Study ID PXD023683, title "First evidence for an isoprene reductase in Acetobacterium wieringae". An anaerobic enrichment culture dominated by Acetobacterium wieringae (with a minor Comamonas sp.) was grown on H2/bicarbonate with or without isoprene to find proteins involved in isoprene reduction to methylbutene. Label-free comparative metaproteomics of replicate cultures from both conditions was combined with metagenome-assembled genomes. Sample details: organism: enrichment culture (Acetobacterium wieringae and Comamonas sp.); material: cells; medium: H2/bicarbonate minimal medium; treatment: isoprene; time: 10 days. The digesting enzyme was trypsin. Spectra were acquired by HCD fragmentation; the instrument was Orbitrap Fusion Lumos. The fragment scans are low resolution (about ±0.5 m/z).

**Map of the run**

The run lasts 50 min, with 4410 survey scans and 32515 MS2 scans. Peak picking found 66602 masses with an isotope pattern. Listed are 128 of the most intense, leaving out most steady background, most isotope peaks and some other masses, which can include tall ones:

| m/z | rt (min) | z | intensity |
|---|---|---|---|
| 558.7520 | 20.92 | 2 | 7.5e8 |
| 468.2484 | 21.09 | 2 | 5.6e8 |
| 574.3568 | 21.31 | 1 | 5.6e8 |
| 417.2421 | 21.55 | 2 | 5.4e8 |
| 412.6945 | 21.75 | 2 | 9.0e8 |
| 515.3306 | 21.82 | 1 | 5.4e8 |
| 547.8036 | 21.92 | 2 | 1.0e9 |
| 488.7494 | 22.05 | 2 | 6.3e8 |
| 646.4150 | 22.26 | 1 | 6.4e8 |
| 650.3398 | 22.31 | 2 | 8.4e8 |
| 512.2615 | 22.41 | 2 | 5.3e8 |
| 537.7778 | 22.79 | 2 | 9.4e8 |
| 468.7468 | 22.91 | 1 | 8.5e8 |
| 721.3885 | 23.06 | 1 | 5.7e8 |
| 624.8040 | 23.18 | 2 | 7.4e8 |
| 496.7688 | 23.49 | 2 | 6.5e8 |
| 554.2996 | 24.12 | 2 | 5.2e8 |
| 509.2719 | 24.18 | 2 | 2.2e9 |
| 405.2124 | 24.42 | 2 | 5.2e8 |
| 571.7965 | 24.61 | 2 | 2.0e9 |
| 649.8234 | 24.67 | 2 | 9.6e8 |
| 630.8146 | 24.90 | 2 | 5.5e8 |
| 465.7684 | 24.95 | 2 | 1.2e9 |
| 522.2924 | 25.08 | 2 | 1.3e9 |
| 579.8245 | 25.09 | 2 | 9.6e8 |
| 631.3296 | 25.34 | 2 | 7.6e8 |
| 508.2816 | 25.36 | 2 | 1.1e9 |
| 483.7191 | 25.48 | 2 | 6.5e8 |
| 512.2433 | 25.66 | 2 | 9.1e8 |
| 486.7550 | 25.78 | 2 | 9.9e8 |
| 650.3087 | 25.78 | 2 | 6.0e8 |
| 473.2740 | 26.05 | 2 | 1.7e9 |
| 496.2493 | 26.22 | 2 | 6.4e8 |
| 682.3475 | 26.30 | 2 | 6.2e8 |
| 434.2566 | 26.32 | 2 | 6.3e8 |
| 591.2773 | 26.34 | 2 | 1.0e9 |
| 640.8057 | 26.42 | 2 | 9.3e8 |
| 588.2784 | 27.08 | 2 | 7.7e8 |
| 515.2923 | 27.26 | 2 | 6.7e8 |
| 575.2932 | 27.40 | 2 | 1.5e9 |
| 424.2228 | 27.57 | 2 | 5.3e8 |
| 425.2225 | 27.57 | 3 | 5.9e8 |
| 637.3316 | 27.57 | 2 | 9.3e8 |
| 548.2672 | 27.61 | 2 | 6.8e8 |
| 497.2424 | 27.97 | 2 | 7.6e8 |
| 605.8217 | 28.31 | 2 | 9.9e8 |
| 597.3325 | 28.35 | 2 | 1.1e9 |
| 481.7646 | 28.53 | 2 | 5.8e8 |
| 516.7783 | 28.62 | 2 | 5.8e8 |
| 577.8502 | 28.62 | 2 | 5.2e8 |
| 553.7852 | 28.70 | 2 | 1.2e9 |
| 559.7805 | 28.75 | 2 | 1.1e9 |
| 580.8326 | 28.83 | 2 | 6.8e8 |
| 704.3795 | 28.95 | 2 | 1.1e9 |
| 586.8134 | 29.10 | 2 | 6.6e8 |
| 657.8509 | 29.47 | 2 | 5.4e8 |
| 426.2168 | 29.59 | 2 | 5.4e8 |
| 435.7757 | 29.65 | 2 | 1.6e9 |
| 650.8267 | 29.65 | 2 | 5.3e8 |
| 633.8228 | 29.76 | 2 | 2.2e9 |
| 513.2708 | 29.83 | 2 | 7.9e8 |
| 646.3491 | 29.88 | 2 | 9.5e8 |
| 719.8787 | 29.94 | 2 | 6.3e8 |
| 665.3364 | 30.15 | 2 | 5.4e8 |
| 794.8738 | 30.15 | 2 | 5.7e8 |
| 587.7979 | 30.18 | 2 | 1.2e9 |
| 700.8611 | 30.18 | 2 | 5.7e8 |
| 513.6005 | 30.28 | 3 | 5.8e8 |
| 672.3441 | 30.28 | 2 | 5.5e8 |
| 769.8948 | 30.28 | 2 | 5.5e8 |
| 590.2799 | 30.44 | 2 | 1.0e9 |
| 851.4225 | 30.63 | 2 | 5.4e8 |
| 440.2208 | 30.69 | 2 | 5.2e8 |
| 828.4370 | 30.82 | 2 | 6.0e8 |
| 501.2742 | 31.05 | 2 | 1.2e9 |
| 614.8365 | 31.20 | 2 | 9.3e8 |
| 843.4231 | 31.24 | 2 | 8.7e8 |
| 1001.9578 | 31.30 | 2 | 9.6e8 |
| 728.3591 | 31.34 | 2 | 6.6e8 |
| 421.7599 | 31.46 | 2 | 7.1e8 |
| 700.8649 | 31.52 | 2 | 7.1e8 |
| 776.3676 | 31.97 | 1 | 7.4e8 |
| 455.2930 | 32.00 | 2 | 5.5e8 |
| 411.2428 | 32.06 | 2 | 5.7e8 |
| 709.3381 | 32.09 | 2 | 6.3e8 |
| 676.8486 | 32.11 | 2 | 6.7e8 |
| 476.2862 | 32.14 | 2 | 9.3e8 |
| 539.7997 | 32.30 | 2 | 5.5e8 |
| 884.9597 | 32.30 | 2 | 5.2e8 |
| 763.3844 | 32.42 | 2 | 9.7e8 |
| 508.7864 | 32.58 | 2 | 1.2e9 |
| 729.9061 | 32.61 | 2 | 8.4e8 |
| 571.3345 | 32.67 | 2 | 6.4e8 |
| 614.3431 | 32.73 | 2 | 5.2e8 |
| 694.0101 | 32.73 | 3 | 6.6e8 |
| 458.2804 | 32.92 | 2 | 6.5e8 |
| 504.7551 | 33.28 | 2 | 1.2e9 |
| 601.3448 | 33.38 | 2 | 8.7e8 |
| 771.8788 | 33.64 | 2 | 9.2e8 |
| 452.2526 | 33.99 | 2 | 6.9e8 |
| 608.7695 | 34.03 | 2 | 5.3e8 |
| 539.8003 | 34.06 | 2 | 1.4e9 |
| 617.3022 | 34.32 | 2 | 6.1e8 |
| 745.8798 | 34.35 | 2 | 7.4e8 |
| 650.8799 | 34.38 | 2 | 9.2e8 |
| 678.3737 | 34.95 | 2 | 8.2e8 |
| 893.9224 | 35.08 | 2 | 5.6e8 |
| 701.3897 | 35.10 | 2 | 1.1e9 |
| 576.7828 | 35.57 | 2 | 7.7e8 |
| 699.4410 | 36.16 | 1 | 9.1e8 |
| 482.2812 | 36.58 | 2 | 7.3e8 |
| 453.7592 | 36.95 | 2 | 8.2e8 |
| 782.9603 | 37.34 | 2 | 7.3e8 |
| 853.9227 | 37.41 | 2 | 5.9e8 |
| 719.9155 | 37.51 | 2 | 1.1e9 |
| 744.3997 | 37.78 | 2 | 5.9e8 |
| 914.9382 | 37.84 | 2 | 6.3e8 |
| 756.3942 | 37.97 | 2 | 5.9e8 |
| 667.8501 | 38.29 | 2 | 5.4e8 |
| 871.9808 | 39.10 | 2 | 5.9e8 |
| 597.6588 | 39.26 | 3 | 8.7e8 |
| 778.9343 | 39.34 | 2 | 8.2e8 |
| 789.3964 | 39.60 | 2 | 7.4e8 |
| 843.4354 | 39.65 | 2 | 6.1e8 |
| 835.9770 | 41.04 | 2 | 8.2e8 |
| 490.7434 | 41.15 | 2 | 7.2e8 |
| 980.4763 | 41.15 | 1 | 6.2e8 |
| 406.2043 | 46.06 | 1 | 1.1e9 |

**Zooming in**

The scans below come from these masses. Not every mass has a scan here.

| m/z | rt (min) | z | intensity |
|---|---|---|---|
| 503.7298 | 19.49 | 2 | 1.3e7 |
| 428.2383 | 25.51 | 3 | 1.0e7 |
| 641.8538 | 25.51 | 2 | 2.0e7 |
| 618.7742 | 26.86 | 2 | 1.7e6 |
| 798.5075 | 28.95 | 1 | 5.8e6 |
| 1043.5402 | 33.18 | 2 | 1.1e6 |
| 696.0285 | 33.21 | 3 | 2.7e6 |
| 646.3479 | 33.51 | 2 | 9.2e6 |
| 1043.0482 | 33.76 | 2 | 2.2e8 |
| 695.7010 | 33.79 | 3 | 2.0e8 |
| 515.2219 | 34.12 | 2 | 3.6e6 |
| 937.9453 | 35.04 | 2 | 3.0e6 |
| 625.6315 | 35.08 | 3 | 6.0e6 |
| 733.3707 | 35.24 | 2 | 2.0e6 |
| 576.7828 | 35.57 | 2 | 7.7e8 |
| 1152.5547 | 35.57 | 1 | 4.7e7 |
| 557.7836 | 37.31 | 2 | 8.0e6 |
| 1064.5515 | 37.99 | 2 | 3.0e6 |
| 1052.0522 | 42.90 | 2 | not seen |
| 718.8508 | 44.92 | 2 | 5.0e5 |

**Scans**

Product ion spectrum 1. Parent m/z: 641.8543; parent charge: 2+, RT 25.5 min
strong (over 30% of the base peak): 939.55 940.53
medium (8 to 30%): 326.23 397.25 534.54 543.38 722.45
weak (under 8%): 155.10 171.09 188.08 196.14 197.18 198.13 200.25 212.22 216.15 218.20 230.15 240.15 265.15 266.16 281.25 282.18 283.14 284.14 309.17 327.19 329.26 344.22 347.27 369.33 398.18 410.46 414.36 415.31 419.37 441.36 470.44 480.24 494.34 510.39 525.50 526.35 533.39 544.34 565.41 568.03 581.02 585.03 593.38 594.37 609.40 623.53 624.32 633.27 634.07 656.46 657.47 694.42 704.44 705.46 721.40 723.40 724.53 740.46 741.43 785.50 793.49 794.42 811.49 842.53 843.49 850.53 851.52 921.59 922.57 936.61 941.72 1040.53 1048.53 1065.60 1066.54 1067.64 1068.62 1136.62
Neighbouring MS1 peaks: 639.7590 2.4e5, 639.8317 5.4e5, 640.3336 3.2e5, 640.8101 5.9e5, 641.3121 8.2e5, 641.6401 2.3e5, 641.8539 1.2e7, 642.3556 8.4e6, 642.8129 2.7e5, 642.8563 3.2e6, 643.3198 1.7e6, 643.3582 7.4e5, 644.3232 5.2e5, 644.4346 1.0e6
Candidates:
- NTKPGELPVEAK (confidence 99%)
Annotation:
y2 218.20
y3 347.27
y5 543.38
y6 656.46
y8 842.53
y9 939.55
y10 1067.64
y10^2 534.54
b2 216.15
b3 344.22
b7 740.46
b9 936.61
b10 1065.60
y3-H2O 329.26
y9-H2O 921.59
b3-H2O 326.23
b7-H2O 722.45
a2 188.08
y5 13C 544.34
y6 13C 657.47
b7 13C 741.43
y8 13C 843.49
y9 13C 940.53
b10 13C 1066.54
y10 13C 1068.62

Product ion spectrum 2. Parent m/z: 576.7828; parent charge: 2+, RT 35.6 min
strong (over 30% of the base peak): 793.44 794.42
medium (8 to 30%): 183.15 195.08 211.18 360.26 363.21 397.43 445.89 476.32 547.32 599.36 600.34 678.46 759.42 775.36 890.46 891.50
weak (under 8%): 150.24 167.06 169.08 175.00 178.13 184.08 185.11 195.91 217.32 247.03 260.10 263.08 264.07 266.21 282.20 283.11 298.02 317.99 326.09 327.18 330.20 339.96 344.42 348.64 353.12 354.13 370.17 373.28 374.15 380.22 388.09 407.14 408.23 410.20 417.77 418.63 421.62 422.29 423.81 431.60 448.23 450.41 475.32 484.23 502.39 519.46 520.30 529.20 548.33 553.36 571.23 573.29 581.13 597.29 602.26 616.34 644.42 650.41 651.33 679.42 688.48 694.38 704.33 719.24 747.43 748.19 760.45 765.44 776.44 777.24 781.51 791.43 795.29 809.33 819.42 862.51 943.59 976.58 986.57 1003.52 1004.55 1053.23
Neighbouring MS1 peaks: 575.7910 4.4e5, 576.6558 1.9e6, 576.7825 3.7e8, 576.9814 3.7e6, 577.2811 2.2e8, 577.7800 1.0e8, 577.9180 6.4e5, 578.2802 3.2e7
Candidates:
- GHPALAMDPIM (confidence 99%)
Annotation:
y1 150.24
y2 263.08
y3 360.26
b2 195.08
b4 363.21
b5 476.32
b6 547.32
b7 678.46
b8 793.44
b8^2 397.43
b9 890.46
b9^2 445.89
b10 1003.52
b2-NH3 178.13
b8-H2O 775.36
a2 167.06
a9 862.51
b7 13C 679.42
b8-H2O 13C 776.44
b8 13C 794.42
b9 13C 891.50
b10 13C 1004.55

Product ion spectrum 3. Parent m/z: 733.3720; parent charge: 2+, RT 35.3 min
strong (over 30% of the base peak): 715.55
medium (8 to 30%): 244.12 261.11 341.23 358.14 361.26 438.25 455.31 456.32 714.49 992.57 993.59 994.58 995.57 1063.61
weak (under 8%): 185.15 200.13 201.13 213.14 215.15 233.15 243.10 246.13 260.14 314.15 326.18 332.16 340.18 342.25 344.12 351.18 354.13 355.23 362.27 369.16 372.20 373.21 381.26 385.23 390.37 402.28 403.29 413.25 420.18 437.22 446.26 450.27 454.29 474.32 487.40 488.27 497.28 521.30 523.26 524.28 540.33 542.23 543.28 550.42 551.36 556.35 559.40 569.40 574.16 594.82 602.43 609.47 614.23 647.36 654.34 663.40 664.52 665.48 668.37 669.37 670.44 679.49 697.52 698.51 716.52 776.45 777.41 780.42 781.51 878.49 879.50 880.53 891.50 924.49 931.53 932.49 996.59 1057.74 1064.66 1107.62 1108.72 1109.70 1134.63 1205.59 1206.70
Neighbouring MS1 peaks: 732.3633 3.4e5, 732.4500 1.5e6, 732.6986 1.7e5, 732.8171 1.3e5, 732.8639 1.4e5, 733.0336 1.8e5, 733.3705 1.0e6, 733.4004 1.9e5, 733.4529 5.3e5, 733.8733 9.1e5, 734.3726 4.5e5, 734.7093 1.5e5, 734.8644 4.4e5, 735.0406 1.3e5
Candidates:
- EMAAATDVNLVGFK (confidence 99%)
Annotation:
y3 351.18
y4 450.27
y7 776.45
y8 891.50
y9 992.57
y10 1063.61
y11 1134.63
y12 1205.59
b2 261.11
b3 332.16
b4 403.29
b5 474.32
b2-H2O 243.10
b2-NH3 244.12
b3-H2O 314.15
b4-H2O 385.23
a2 233.15
y7 13C 777.41
y10 13C 1064.66
y12 13C 1206.70

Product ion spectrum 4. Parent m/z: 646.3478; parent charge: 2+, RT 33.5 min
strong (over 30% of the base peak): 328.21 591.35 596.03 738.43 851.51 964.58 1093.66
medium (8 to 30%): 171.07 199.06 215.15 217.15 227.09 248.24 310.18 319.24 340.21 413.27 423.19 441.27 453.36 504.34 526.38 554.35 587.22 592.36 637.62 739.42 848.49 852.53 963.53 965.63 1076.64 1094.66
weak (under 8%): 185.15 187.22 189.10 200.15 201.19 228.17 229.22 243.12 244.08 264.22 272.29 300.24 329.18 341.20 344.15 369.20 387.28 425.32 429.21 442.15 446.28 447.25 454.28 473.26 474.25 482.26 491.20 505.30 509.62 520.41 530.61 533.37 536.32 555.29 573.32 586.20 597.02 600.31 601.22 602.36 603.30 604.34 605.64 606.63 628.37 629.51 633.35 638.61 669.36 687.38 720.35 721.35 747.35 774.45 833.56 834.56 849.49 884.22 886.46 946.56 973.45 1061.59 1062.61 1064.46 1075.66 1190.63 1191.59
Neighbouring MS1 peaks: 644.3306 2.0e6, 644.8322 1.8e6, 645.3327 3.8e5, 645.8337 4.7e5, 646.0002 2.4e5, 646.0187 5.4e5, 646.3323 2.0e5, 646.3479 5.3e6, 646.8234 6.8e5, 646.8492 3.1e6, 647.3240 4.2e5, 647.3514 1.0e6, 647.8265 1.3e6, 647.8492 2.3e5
Candidates:
- TPELLFSGQATK (confidence 99%)
Annotation:
y2 248.24
y3 319.24
y5 504.34
y6 591.35
y7 738.43
y8 851.51
y9 964.58
y10 1093.66
y11 1190.63
y11^2 596.03
b2 199.06
b3 328.21
b4 441.27
b5 554.35
b9 973.45
y6-H2O 573.32
y7-H2O 720.35
y8-H2O 833.56
y9-H2O 946.56
y10-H2O 1075.66
y10-NH3 1076.64
b3-H2O 310.18
b4-H2O 423.19
b5-H2O 536.32
a2 171.07
a3 300.24
a4 413.27
a5 526.38
precursor-H2O^2 637.62
b4 13C 442.15
y5 13C 505.30
y6 13C 592.36
y7 13C 739.42
y8 13C 852.53
y9 13C 965.63
y10 13C 1094.66
y11 13C 1191.59

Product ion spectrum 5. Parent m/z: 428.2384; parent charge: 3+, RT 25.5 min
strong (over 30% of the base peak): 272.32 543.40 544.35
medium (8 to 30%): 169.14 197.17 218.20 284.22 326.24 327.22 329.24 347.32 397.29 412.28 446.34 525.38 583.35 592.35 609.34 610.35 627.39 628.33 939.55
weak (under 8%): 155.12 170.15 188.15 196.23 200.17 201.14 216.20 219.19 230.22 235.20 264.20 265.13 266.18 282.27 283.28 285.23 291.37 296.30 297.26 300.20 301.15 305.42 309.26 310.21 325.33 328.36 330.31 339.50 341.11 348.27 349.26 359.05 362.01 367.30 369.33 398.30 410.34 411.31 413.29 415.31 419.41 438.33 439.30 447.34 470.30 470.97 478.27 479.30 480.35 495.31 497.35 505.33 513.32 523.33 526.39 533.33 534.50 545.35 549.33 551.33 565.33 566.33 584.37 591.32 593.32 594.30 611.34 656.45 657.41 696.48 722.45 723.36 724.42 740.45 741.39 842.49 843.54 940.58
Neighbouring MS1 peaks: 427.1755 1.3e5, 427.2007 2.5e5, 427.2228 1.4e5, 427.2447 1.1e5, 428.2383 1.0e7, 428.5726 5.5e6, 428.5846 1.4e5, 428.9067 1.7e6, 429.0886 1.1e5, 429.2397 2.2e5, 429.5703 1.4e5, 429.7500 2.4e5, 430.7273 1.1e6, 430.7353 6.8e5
Same neutral mass as scan 1, in a different charge state and at about the same time. Recurring here: that scan's b2, b7, y2, y3, y5, y6, y8 and y9.
Candidates:
- NTKPGELPVEAK (confidence 99%)
Annotation:
y2 218.20
y3 347.32
y4 446.34
y5 543.40
y5^2 272.32
y6 656.45
y8 842.49
y9 939.55
b2 216.20
b6 627.39
b7 740.45
b3-H2O 326.24
b6-H2O 609.34
a2 188.15
y5-H2O or y10-H2O^2 525.38
y4 13C 447.34
y5 13C 544.35
b6 13C 628.33
y6 13C 657.41
y8 13C 843.54
y9 13C 940.58

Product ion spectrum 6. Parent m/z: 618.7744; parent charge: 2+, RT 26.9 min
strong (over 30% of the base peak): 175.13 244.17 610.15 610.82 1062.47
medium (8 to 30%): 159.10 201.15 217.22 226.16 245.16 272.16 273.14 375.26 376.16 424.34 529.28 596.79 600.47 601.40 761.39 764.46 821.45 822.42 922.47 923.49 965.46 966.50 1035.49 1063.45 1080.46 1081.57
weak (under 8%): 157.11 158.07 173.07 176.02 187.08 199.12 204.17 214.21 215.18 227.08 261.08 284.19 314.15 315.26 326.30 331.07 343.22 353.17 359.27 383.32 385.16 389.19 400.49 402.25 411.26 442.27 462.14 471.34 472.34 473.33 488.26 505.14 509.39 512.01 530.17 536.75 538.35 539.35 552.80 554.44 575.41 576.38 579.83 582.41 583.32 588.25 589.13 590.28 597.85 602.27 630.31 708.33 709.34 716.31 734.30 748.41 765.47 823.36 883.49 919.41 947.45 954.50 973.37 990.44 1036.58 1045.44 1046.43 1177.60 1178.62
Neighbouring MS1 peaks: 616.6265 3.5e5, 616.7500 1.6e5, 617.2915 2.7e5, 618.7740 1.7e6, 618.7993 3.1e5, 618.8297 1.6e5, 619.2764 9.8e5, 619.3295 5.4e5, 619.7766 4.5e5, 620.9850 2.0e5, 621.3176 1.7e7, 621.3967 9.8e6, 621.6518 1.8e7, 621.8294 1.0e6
Candidates:
- RDGAETMWDR (confidence 99%)
Annotation:
y1 175.13
y5 708.33
y8 965.46
y9 1080.46
b2 272.16
b5 529.28
b6 630.31
b7 761.39
b9 1062.47
y1-H2O 157.11
y1-NH3 158.07
b9-NH3 1045.44
a2 244.17
a8 919.41
precursor-H2O^2 610.15
imm(W) 159.10
y8 13C 966.50
b9-NH3 13C 1046.43
y9 13C 1081.57

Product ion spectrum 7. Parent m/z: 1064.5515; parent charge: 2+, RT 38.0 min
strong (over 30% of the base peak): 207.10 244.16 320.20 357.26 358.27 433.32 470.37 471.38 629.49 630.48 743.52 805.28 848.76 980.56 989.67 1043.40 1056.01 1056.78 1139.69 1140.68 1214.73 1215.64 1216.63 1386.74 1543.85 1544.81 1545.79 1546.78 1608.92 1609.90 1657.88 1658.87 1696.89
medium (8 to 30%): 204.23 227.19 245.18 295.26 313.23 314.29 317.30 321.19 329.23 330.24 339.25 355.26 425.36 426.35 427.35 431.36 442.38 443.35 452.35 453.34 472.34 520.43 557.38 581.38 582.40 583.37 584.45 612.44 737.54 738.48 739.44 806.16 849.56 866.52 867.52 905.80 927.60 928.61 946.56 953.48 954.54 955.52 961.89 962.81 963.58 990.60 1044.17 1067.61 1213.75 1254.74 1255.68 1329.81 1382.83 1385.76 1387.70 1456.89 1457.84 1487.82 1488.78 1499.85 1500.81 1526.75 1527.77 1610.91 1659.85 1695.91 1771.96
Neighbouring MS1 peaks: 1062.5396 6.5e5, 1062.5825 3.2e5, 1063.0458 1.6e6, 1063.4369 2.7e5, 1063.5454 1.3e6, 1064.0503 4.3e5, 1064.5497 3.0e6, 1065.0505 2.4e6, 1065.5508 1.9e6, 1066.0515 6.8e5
Candidates:
- [+43.0058]-YLLSPEKDPDALNPTNLGK (confidence 90%)
Annotation:
y2 204.23
y3 317.30
y4 431.36
y6 629.49
y7 743.52
y9 927.60
y11 1139.69
y12 1254.74
y13 1382.83
y15 1608.92
y15^2 805.28
y16 1695.91
y16^2 848.76
b1 207.10
b2 320.20
b3 433.32
b4 520.43
b8 989.67
b12 1385.76
b13 1499.85
y6-NH3 612.44
y6 13C 630.48
y9 13C 928.61
b8 13C 990.60
y11 13C 1140.68
b13 13C 1500.81
y15 13C 1609.90
y16 13C 1696.89

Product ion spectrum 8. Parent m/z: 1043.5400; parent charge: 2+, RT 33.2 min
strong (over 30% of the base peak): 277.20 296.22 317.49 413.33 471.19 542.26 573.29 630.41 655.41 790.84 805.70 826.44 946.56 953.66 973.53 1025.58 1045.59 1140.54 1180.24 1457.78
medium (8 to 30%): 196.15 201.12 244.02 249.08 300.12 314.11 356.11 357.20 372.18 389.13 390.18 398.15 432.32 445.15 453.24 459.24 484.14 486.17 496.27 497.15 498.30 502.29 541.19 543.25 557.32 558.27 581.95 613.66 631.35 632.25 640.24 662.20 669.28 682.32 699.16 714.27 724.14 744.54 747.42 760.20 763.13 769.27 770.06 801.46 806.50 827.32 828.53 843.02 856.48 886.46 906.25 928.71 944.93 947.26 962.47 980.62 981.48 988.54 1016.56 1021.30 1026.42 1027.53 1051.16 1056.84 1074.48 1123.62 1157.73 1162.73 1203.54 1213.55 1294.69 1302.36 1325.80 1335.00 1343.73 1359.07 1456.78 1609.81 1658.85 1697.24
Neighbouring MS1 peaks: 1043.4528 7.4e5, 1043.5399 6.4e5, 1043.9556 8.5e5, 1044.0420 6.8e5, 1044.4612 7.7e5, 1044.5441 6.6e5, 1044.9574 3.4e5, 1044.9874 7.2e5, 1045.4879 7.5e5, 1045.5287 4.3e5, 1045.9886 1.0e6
Candidates:
- YLLSPEKDPDALNPTN[+0.9840]LGK (confidence 80%)
Annotation:
y4 432.32
y6 630.41
y7 744.54
y9 928.71
y11 1140.54
y15 1609.81
y15^2 805.70
b2 277.20
b3 390.18
b8 946.56
b13 1456.78
y11-NH3 1123.62
b3-H2O 372.18
b4-H2O 459.24
b9-H2O 1025.58
b12-NH3 1325.80
y6 13C 631.35
b9-H2O 13C 1026.42

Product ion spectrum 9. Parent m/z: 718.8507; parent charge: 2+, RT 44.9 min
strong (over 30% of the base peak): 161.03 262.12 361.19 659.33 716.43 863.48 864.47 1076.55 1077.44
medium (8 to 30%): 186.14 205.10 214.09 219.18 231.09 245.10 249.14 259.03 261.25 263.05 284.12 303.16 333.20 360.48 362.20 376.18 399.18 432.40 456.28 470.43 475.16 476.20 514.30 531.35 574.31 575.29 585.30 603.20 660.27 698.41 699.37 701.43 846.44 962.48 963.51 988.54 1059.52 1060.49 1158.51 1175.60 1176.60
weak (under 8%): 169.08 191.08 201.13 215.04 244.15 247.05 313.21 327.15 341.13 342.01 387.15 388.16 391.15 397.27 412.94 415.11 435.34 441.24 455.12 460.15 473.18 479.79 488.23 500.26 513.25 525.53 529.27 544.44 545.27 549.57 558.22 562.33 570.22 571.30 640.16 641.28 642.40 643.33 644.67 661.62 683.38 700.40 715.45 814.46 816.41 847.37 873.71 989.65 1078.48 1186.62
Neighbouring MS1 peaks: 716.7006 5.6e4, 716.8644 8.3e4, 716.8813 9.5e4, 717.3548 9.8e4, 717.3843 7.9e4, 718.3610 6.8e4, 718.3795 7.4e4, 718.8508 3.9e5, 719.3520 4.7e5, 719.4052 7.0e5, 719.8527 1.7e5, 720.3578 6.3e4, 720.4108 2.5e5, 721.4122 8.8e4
Candidates:
- [+43.0058]-AFVNVFGPWDNK (confidence 85%)
Annotation:
y2 261.25
y3 376.18
y4 562.33
y5 659.33
y6 716.43
y7 863.48
y7^2 432.40
y8 962.48
y9 1076.55
y10 1175.60
b2 262.12
b3 361.19
b4 475.16
b5 574.31
y4-NH3 545.27
y5-H2O 641.28
y6-NH3 699.37
y7-NH3 846.44
y9-NH3 1059.52
b10-H2O 1158.51
a3 333.20
b3 13C 362.20
b4 13C 476.20
b5 13C 575.29
y5 13C 660.27
y6-NH3 13C 700.40
y7-NH3 13C 847.37
y7 13C 864.47
y8 13C 963.51
y9-NH3 13C 1060.49
y9 13C 1077.44

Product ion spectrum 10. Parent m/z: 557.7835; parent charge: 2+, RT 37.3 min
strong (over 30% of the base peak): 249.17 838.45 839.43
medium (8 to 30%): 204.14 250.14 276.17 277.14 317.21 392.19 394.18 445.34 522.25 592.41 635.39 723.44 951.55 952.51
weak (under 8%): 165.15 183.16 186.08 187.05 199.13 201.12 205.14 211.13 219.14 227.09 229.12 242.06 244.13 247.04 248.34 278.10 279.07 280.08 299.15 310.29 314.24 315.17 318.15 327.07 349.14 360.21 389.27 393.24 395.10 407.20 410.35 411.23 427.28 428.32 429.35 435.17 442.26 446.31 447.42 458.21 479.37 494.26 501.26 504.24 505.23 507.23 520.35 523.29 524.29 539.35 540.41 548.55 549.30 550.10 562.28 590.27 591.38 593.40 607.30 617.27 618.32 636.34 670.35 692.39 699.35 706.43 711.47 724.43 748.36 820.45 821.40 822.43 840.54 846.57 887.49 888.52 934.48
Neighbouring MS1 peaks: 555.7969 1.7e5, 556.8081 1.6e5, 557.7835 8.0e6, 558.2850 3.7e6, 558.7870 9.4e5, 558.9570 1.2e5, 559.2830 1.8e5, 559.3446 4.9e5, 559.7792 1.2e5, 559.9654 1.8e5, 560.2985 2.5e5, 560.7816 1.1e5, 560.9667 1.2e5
Candidates:
- YLDMFQIGK (confidence 99%)
Annotation:
y2 204.14
y3 317.21
y4 445.34
y5 592.41
y6 723.44
y7 838.45
y8 951.55
b2 277.14
b3 392.19
b4 523.29
y2-H2O 186.08
y4-H2O 427.28
y4-NH3 428.32
y7-H2O 820.45
y7-NH3 821.40
a2 249.17
b3 13C 393.24
y4-NH3 13C 429.35
y4 13C 446.31
b4 13C 524.29
y5 13C 593.40
y6 13C 724.43
y7-NH3 13C 822.43
y7 13C 839.43
y8 13C 952.51

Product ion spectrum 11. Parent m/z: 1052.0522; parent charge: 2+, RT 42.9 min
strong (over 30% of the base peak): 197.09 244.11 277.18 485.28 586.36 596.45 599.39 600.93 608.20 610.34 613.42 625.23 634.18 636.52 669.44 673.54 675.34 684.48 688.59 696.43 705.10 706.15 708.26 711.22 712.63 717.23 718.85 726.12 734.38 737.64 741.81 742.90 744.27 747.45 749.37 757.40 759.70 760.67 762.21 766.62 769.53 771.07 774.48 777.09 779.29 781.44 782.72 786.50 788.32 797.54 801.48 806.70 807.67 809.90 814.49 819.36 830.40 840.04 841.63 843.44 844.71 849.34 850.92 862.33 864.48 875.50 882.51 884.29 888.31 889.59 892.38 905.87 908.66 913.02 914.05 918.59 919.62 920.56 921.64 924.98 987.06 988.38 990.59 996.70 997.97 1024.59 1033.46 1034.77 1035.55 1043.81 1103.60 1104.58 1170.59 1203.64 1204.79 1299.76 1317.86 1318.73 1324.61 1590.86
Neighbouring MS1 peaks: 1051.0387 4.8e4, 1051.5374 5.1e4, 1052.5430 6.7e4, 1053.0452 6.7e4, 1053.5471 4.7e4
Candidates:
- NVEEGGSLTILATALVDTGSR (confidence 90%)
Annotation:
y7 747.45
y9 919.62
y10 990.59
y11 1103.60
y13 1317.86
y15^2 759.70
b6 586.36
b7 673.54
b8 786.50
y9 13C 920.56
y13 13C 1318.73

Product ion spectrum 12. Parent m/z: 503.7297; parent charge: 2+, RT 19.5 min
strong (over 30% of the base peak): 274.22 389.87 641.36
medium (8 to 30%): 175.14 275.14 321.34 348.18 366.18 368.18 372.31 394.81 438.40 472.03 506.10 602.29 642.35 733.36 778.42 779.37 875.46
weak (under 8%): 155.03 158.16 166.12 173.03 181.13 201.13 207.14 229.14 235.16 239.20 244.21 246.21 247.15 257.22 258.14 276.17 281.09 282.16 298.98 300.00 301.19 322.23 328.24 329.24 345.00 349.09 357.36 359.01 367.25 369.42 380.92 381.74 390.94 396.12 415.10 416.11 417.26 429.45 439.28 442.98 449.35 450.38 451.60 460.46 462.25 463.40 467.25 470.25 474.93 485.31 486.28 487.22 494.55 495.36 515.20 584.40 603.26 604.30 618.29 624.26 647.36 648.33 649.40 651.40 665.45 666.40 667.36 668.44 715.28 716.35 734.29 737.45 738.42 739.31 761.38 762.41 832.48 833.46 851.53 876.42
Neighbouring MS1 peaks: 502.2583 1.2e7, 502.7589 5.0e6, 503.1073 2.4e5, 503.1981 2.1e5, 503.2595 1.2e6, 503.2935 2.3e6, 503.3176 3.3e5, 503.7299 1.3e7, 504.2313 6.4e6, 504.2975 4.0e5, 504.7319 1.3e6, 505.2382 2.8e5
Candidates:
- MPHHDDVR (confidence 99%)
Annotation:
y1 175.14
y2 274.22
y5 641.36
y5^2 321.34
y6 778.42
y6^2 389.87
y7 875.46
y7^2 438.40
b2 229.14
b3 366.18
b6 733.36
y1-NH3 158.16
y2-NH3 257.22
y3-NH3 372.31
b3-H2O 348.18
b4-H2O 485.31
b6-H2O 715.28
a2 201.13
b3 13C 367.25
y5 13C 642.35
b6 13C 734.29
y6 13C 779.37
y7 13C 876.42

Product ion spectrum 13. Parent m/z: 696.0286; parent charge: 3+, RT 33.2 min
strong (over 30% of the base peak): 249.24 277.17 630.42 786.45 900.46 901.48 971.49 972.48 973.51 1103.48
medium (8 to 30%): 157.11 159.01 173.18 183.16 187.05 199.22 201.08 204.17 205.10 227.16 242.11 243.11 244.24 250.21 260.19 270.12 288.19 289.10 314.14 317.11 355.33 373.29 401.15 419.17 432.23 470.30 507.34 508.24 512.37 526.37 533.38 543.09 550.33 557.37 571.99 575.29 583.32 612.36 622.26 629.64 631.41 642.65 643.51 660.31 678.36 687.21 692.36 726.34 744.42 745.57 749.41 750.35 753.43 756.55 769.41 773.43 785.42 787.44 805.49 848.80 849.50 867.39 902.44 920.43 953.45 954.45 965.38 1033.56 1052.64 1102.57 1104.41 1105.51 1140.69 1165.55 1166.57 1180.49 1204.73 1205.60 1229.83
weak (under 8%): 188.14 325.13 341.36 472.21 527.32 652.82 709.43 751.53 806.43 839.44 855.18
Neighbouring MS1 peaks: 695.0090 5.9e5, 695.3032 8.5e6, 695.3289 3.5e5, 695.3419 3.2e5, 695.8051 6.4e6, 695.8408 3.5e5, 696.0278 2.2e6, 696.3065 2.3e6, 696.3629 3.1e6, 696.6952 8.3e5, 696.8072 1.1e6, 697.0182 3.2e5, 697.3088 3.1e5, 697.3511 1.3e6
Against scan 7, this peptide measures about 42.02 Da lighter. The peaks in common include that scan's y2, y3 and y15^2.
Candidates:
- YLLSPEKDPDALNPTN[+0.9840]LGK (confidence 98%)
Annotation:
y2 204.17
y3 317.11
y4 432.23
y5 533.38
y6 630.42
y7 744.42
y11 1140.69
y13^2 692.36
y15^2 805.49
b2 277.17
y6-H2O 612.36
y8-H2O 839.44
a2 249.24
y6 13C 631.41

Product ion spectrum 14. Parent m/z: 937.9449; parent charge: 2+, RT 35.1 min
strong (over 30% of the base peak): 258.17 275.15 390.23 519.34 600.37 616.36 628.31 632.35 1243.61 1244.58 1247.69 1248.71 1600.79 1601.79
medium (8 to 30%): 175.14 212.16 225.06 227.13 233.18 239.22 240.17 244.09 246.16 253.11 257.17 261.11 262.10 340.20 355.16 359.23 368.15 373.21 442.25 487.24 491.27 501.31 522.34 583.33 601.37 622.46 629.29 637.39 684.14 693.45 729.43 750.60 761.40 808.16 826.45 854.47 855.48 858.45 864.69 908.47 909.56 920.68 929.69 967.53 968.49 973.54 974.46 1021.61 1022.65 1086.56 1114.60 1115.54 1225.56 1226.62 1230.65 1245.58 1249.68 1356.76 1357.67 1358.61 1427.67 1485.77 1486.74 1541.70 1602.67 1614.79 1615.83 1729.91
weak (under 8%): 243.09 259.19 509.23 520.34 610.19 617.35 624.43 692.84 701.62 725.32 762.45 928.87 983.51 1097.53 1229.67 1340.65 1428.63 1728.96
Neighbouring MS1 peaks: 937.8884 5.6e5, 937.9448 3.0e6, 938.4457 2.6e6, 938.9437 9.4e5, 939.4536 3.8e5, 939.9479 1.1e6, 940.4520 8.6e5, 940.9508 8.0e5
Candidates:
- FIDDHPELFEIEDQK (confidence 99%)
Annotation:
y2 275.15
y3 390.23
y4 519.34
y5 632.35
y6 761.40
y7 908.47
y8 1021.61
y10 1247.69
y10^2 624.43
y11^2 692.84
y12^2 750.60
y13 1614.79
y13^2 808.16
y14^2 864.69
b2 261.11
b4 491.27
b5 628.31
b6 725.32
b7 854.47
b8 967.53
b9 1114.60
b10 1243.61
b10^2 622.46
b11 1356.76
b12 1485.77
b13 1600.79
b14 1728.96
y2-H2O 257.17
y2-NH3 258.17
y3-NH3 373.21
y4-H2O 501.31
y10-H2O 1229.67
y10-NH3 1230.65
b2-H2O 243.09
b5-H2O 610.19
b9-NH3 1097.53
b10-H2O 1225.56
a2 233.18
a5 600.37
a7 826.45
a9 1086.56
precursor-H2O^2 928.87
y4 13C 520.34
b5 13C 629.29
y6 13C 762.45
b7 13C 855.48
y7 13C 909.56
b8 13C 968.49
y8 13C 1022.65
b9 13C 1115.54
b10-H2O 13C 1226.62
b10 13C 1244.58
y10 13C 1248.71
b11 13C 1357.67
b12 13C 1486.74
b13 13C 1601.79
b14 13C 1729.91

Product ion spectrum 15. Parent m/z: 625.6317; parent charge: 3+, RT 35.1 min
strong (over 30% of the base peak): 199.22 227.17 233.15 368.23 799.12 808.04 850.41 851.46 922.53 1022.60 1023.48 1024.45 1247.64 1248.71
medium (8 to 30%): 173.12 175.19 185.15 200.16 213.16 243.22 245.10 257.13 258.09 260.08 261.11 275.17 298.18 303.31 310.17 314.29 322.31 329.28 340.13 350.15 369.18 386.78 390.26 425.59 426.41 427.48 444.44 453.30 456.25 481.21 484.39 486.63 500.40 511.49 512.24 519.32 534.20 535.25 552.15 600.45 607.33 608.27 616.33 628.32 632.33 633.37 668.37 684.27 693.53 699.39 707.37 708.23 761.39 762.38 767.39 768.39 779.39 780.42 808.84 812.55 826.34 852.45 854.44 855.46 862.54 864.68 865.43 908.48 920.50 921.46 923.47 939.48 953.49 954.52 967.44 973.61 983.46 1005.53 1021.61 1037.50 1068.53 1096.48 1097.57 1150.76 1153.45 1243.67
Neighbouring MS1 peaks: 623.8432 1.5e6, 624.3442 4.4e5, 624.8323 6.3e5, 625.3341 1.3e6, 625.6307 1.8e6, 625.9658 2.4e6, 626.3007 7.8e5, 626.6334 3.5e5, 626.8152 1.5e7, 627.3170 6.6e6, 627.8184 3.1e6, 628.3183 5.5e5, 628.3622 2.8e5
Same neutral mass as scan 14, in a different charge state and at about the same time. Recurring here: that scan's y3, y4, y5, y6, y7, y8, y10 and y13^2.
Candidates:
- FIDDHPELFEIEDQK (confidence 99%)
Annotation:
y2 275.17
y3 390.26
y4 519.32
y5 632.33
y6 761.39
y7 908.48
y8 1021.61
y8^2 511.49
y10 1247.64
y13^2 808.04
b5 628.32
b7 854.44
b8 967.44
b8^2 484.39
b10 1243.67
b6-H2O 707.37
a2 233.15
y5 13C 633.37
b6-H2O 13C 708.23
y6 13C 762.38
b7 13C 855.46
y10 13C 1248.71

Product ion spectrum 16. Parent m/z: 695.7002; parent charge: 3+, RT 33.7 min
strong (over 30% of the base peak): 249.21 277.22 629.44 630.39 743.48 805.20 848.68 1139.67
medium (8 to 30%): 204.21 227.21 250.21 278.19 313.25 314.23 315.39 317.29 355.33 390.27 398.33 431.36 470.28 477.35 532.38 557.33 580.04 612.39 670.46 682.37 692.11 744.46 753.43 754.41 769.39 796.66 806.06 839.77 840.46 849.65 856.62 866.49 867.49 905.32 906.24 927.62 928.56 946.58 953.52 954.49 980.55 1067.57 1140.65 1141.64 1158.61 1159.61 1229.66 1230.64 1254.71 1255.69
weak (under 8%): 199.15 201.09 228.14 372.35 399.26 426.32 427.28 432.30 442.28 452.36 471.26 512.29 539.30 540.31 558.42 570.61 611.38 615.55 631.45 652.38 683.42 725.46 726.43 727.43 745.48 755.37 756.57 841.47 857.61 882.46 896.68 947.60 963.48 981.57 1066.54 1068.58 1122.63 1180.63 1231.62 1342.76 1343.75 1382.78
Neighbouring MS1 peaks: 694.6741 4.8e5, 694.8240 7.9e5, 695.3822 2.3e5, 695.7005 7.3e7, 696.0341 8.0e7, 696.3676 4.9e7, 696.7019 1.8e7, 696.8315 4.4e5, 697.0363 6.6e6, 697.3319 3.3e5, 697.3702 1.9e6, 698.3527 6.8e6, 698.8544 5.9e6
Against scan 13, this peptide measures about 0.99 Da lighter. The peaks in common include scan 13's b2, y2, y3, y13^2 and y15^2.
Candidates:
- YLLSPEKDPDALNPTNLGK (confidence 99%)
Annotation:
y2 204.21
y3 317.29
y4 431.36
y5 532.38
y6 629.44
y6^2 315.39
y7 743.48
y8 856.62
y9 927.62
y11 1139.67
y11^2 570.61
y12 1254.71
y13 1382.78
y13^2 692.11
y15^2 805.20
y16^2 848.68
y17^2 905.32
b2 277.22
b3 390.27
b4 477.35
b8 946.58
b10 1158.61
b10^2 580.04
b11 1229.66
b11^2 615.55
b12 1342.76
y6-H2O 611.38
y6-NH3 612.39
y7-H2O 725.46
y7-NH3 726.43
y11-NH3 1122.63
a2 249.21
y6 13C 630.39
y7-NH3 13C 727.43
y7 13C 744.46
y8 13C 857.61
b8 13C 947.60
b10 13C 1159.61
b11 13C 1230.64
y12 13C 1255.69
b12 13C 1343.75

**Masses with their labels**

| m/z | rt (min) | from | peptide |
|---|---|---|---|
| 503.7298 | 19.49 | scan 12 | MPHHDDVR |
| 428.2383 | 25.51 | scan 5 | NTKPGELPVEAK |
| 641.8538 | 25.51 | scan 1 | NTKPGELPVEAK |
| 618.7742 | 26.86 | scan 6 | RDGAETMWDR |
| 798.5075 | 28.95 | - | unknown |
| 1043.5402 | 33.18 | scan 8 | YLLSPEKDPDALNPTN[+0.9840]LGK (uncertain) |
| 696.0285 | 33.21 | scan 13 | YLLSPEKDPDALNPTN[+0.9840]LGK |
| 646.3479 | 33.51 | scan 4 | TPELLFSGQATK |
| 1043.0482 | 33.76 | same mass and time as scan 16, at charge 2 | YLLSPEKDPDALNPTNLGK |
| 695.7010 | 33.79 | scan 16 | YLLSPEKDPDALNPTNLGK |
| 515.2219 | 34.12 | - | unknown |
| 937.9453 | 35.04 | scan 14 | FIDDHPELFEIEDQK |
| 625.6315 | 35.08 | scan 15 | FIDDHPELFEIEDQK |
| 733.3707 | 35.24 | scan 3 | EMAAATDVNLVGFK |
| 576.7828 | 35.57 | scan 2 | GHPALAMDPIM |
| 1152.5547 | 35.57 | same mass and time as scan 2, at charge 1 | GHPALAMDPIM |
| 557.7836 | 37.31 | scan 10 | YLDMFQIGK |
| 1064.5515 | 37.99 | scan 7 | [+43.0058]-YLLSPEKDPDALNPTNLGK |
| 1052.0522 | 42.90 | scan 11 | NVEEGGSLTILATALVDTGSR |
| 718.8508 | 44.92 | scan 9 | [+43.0058]-AFVNVFGPWDNK |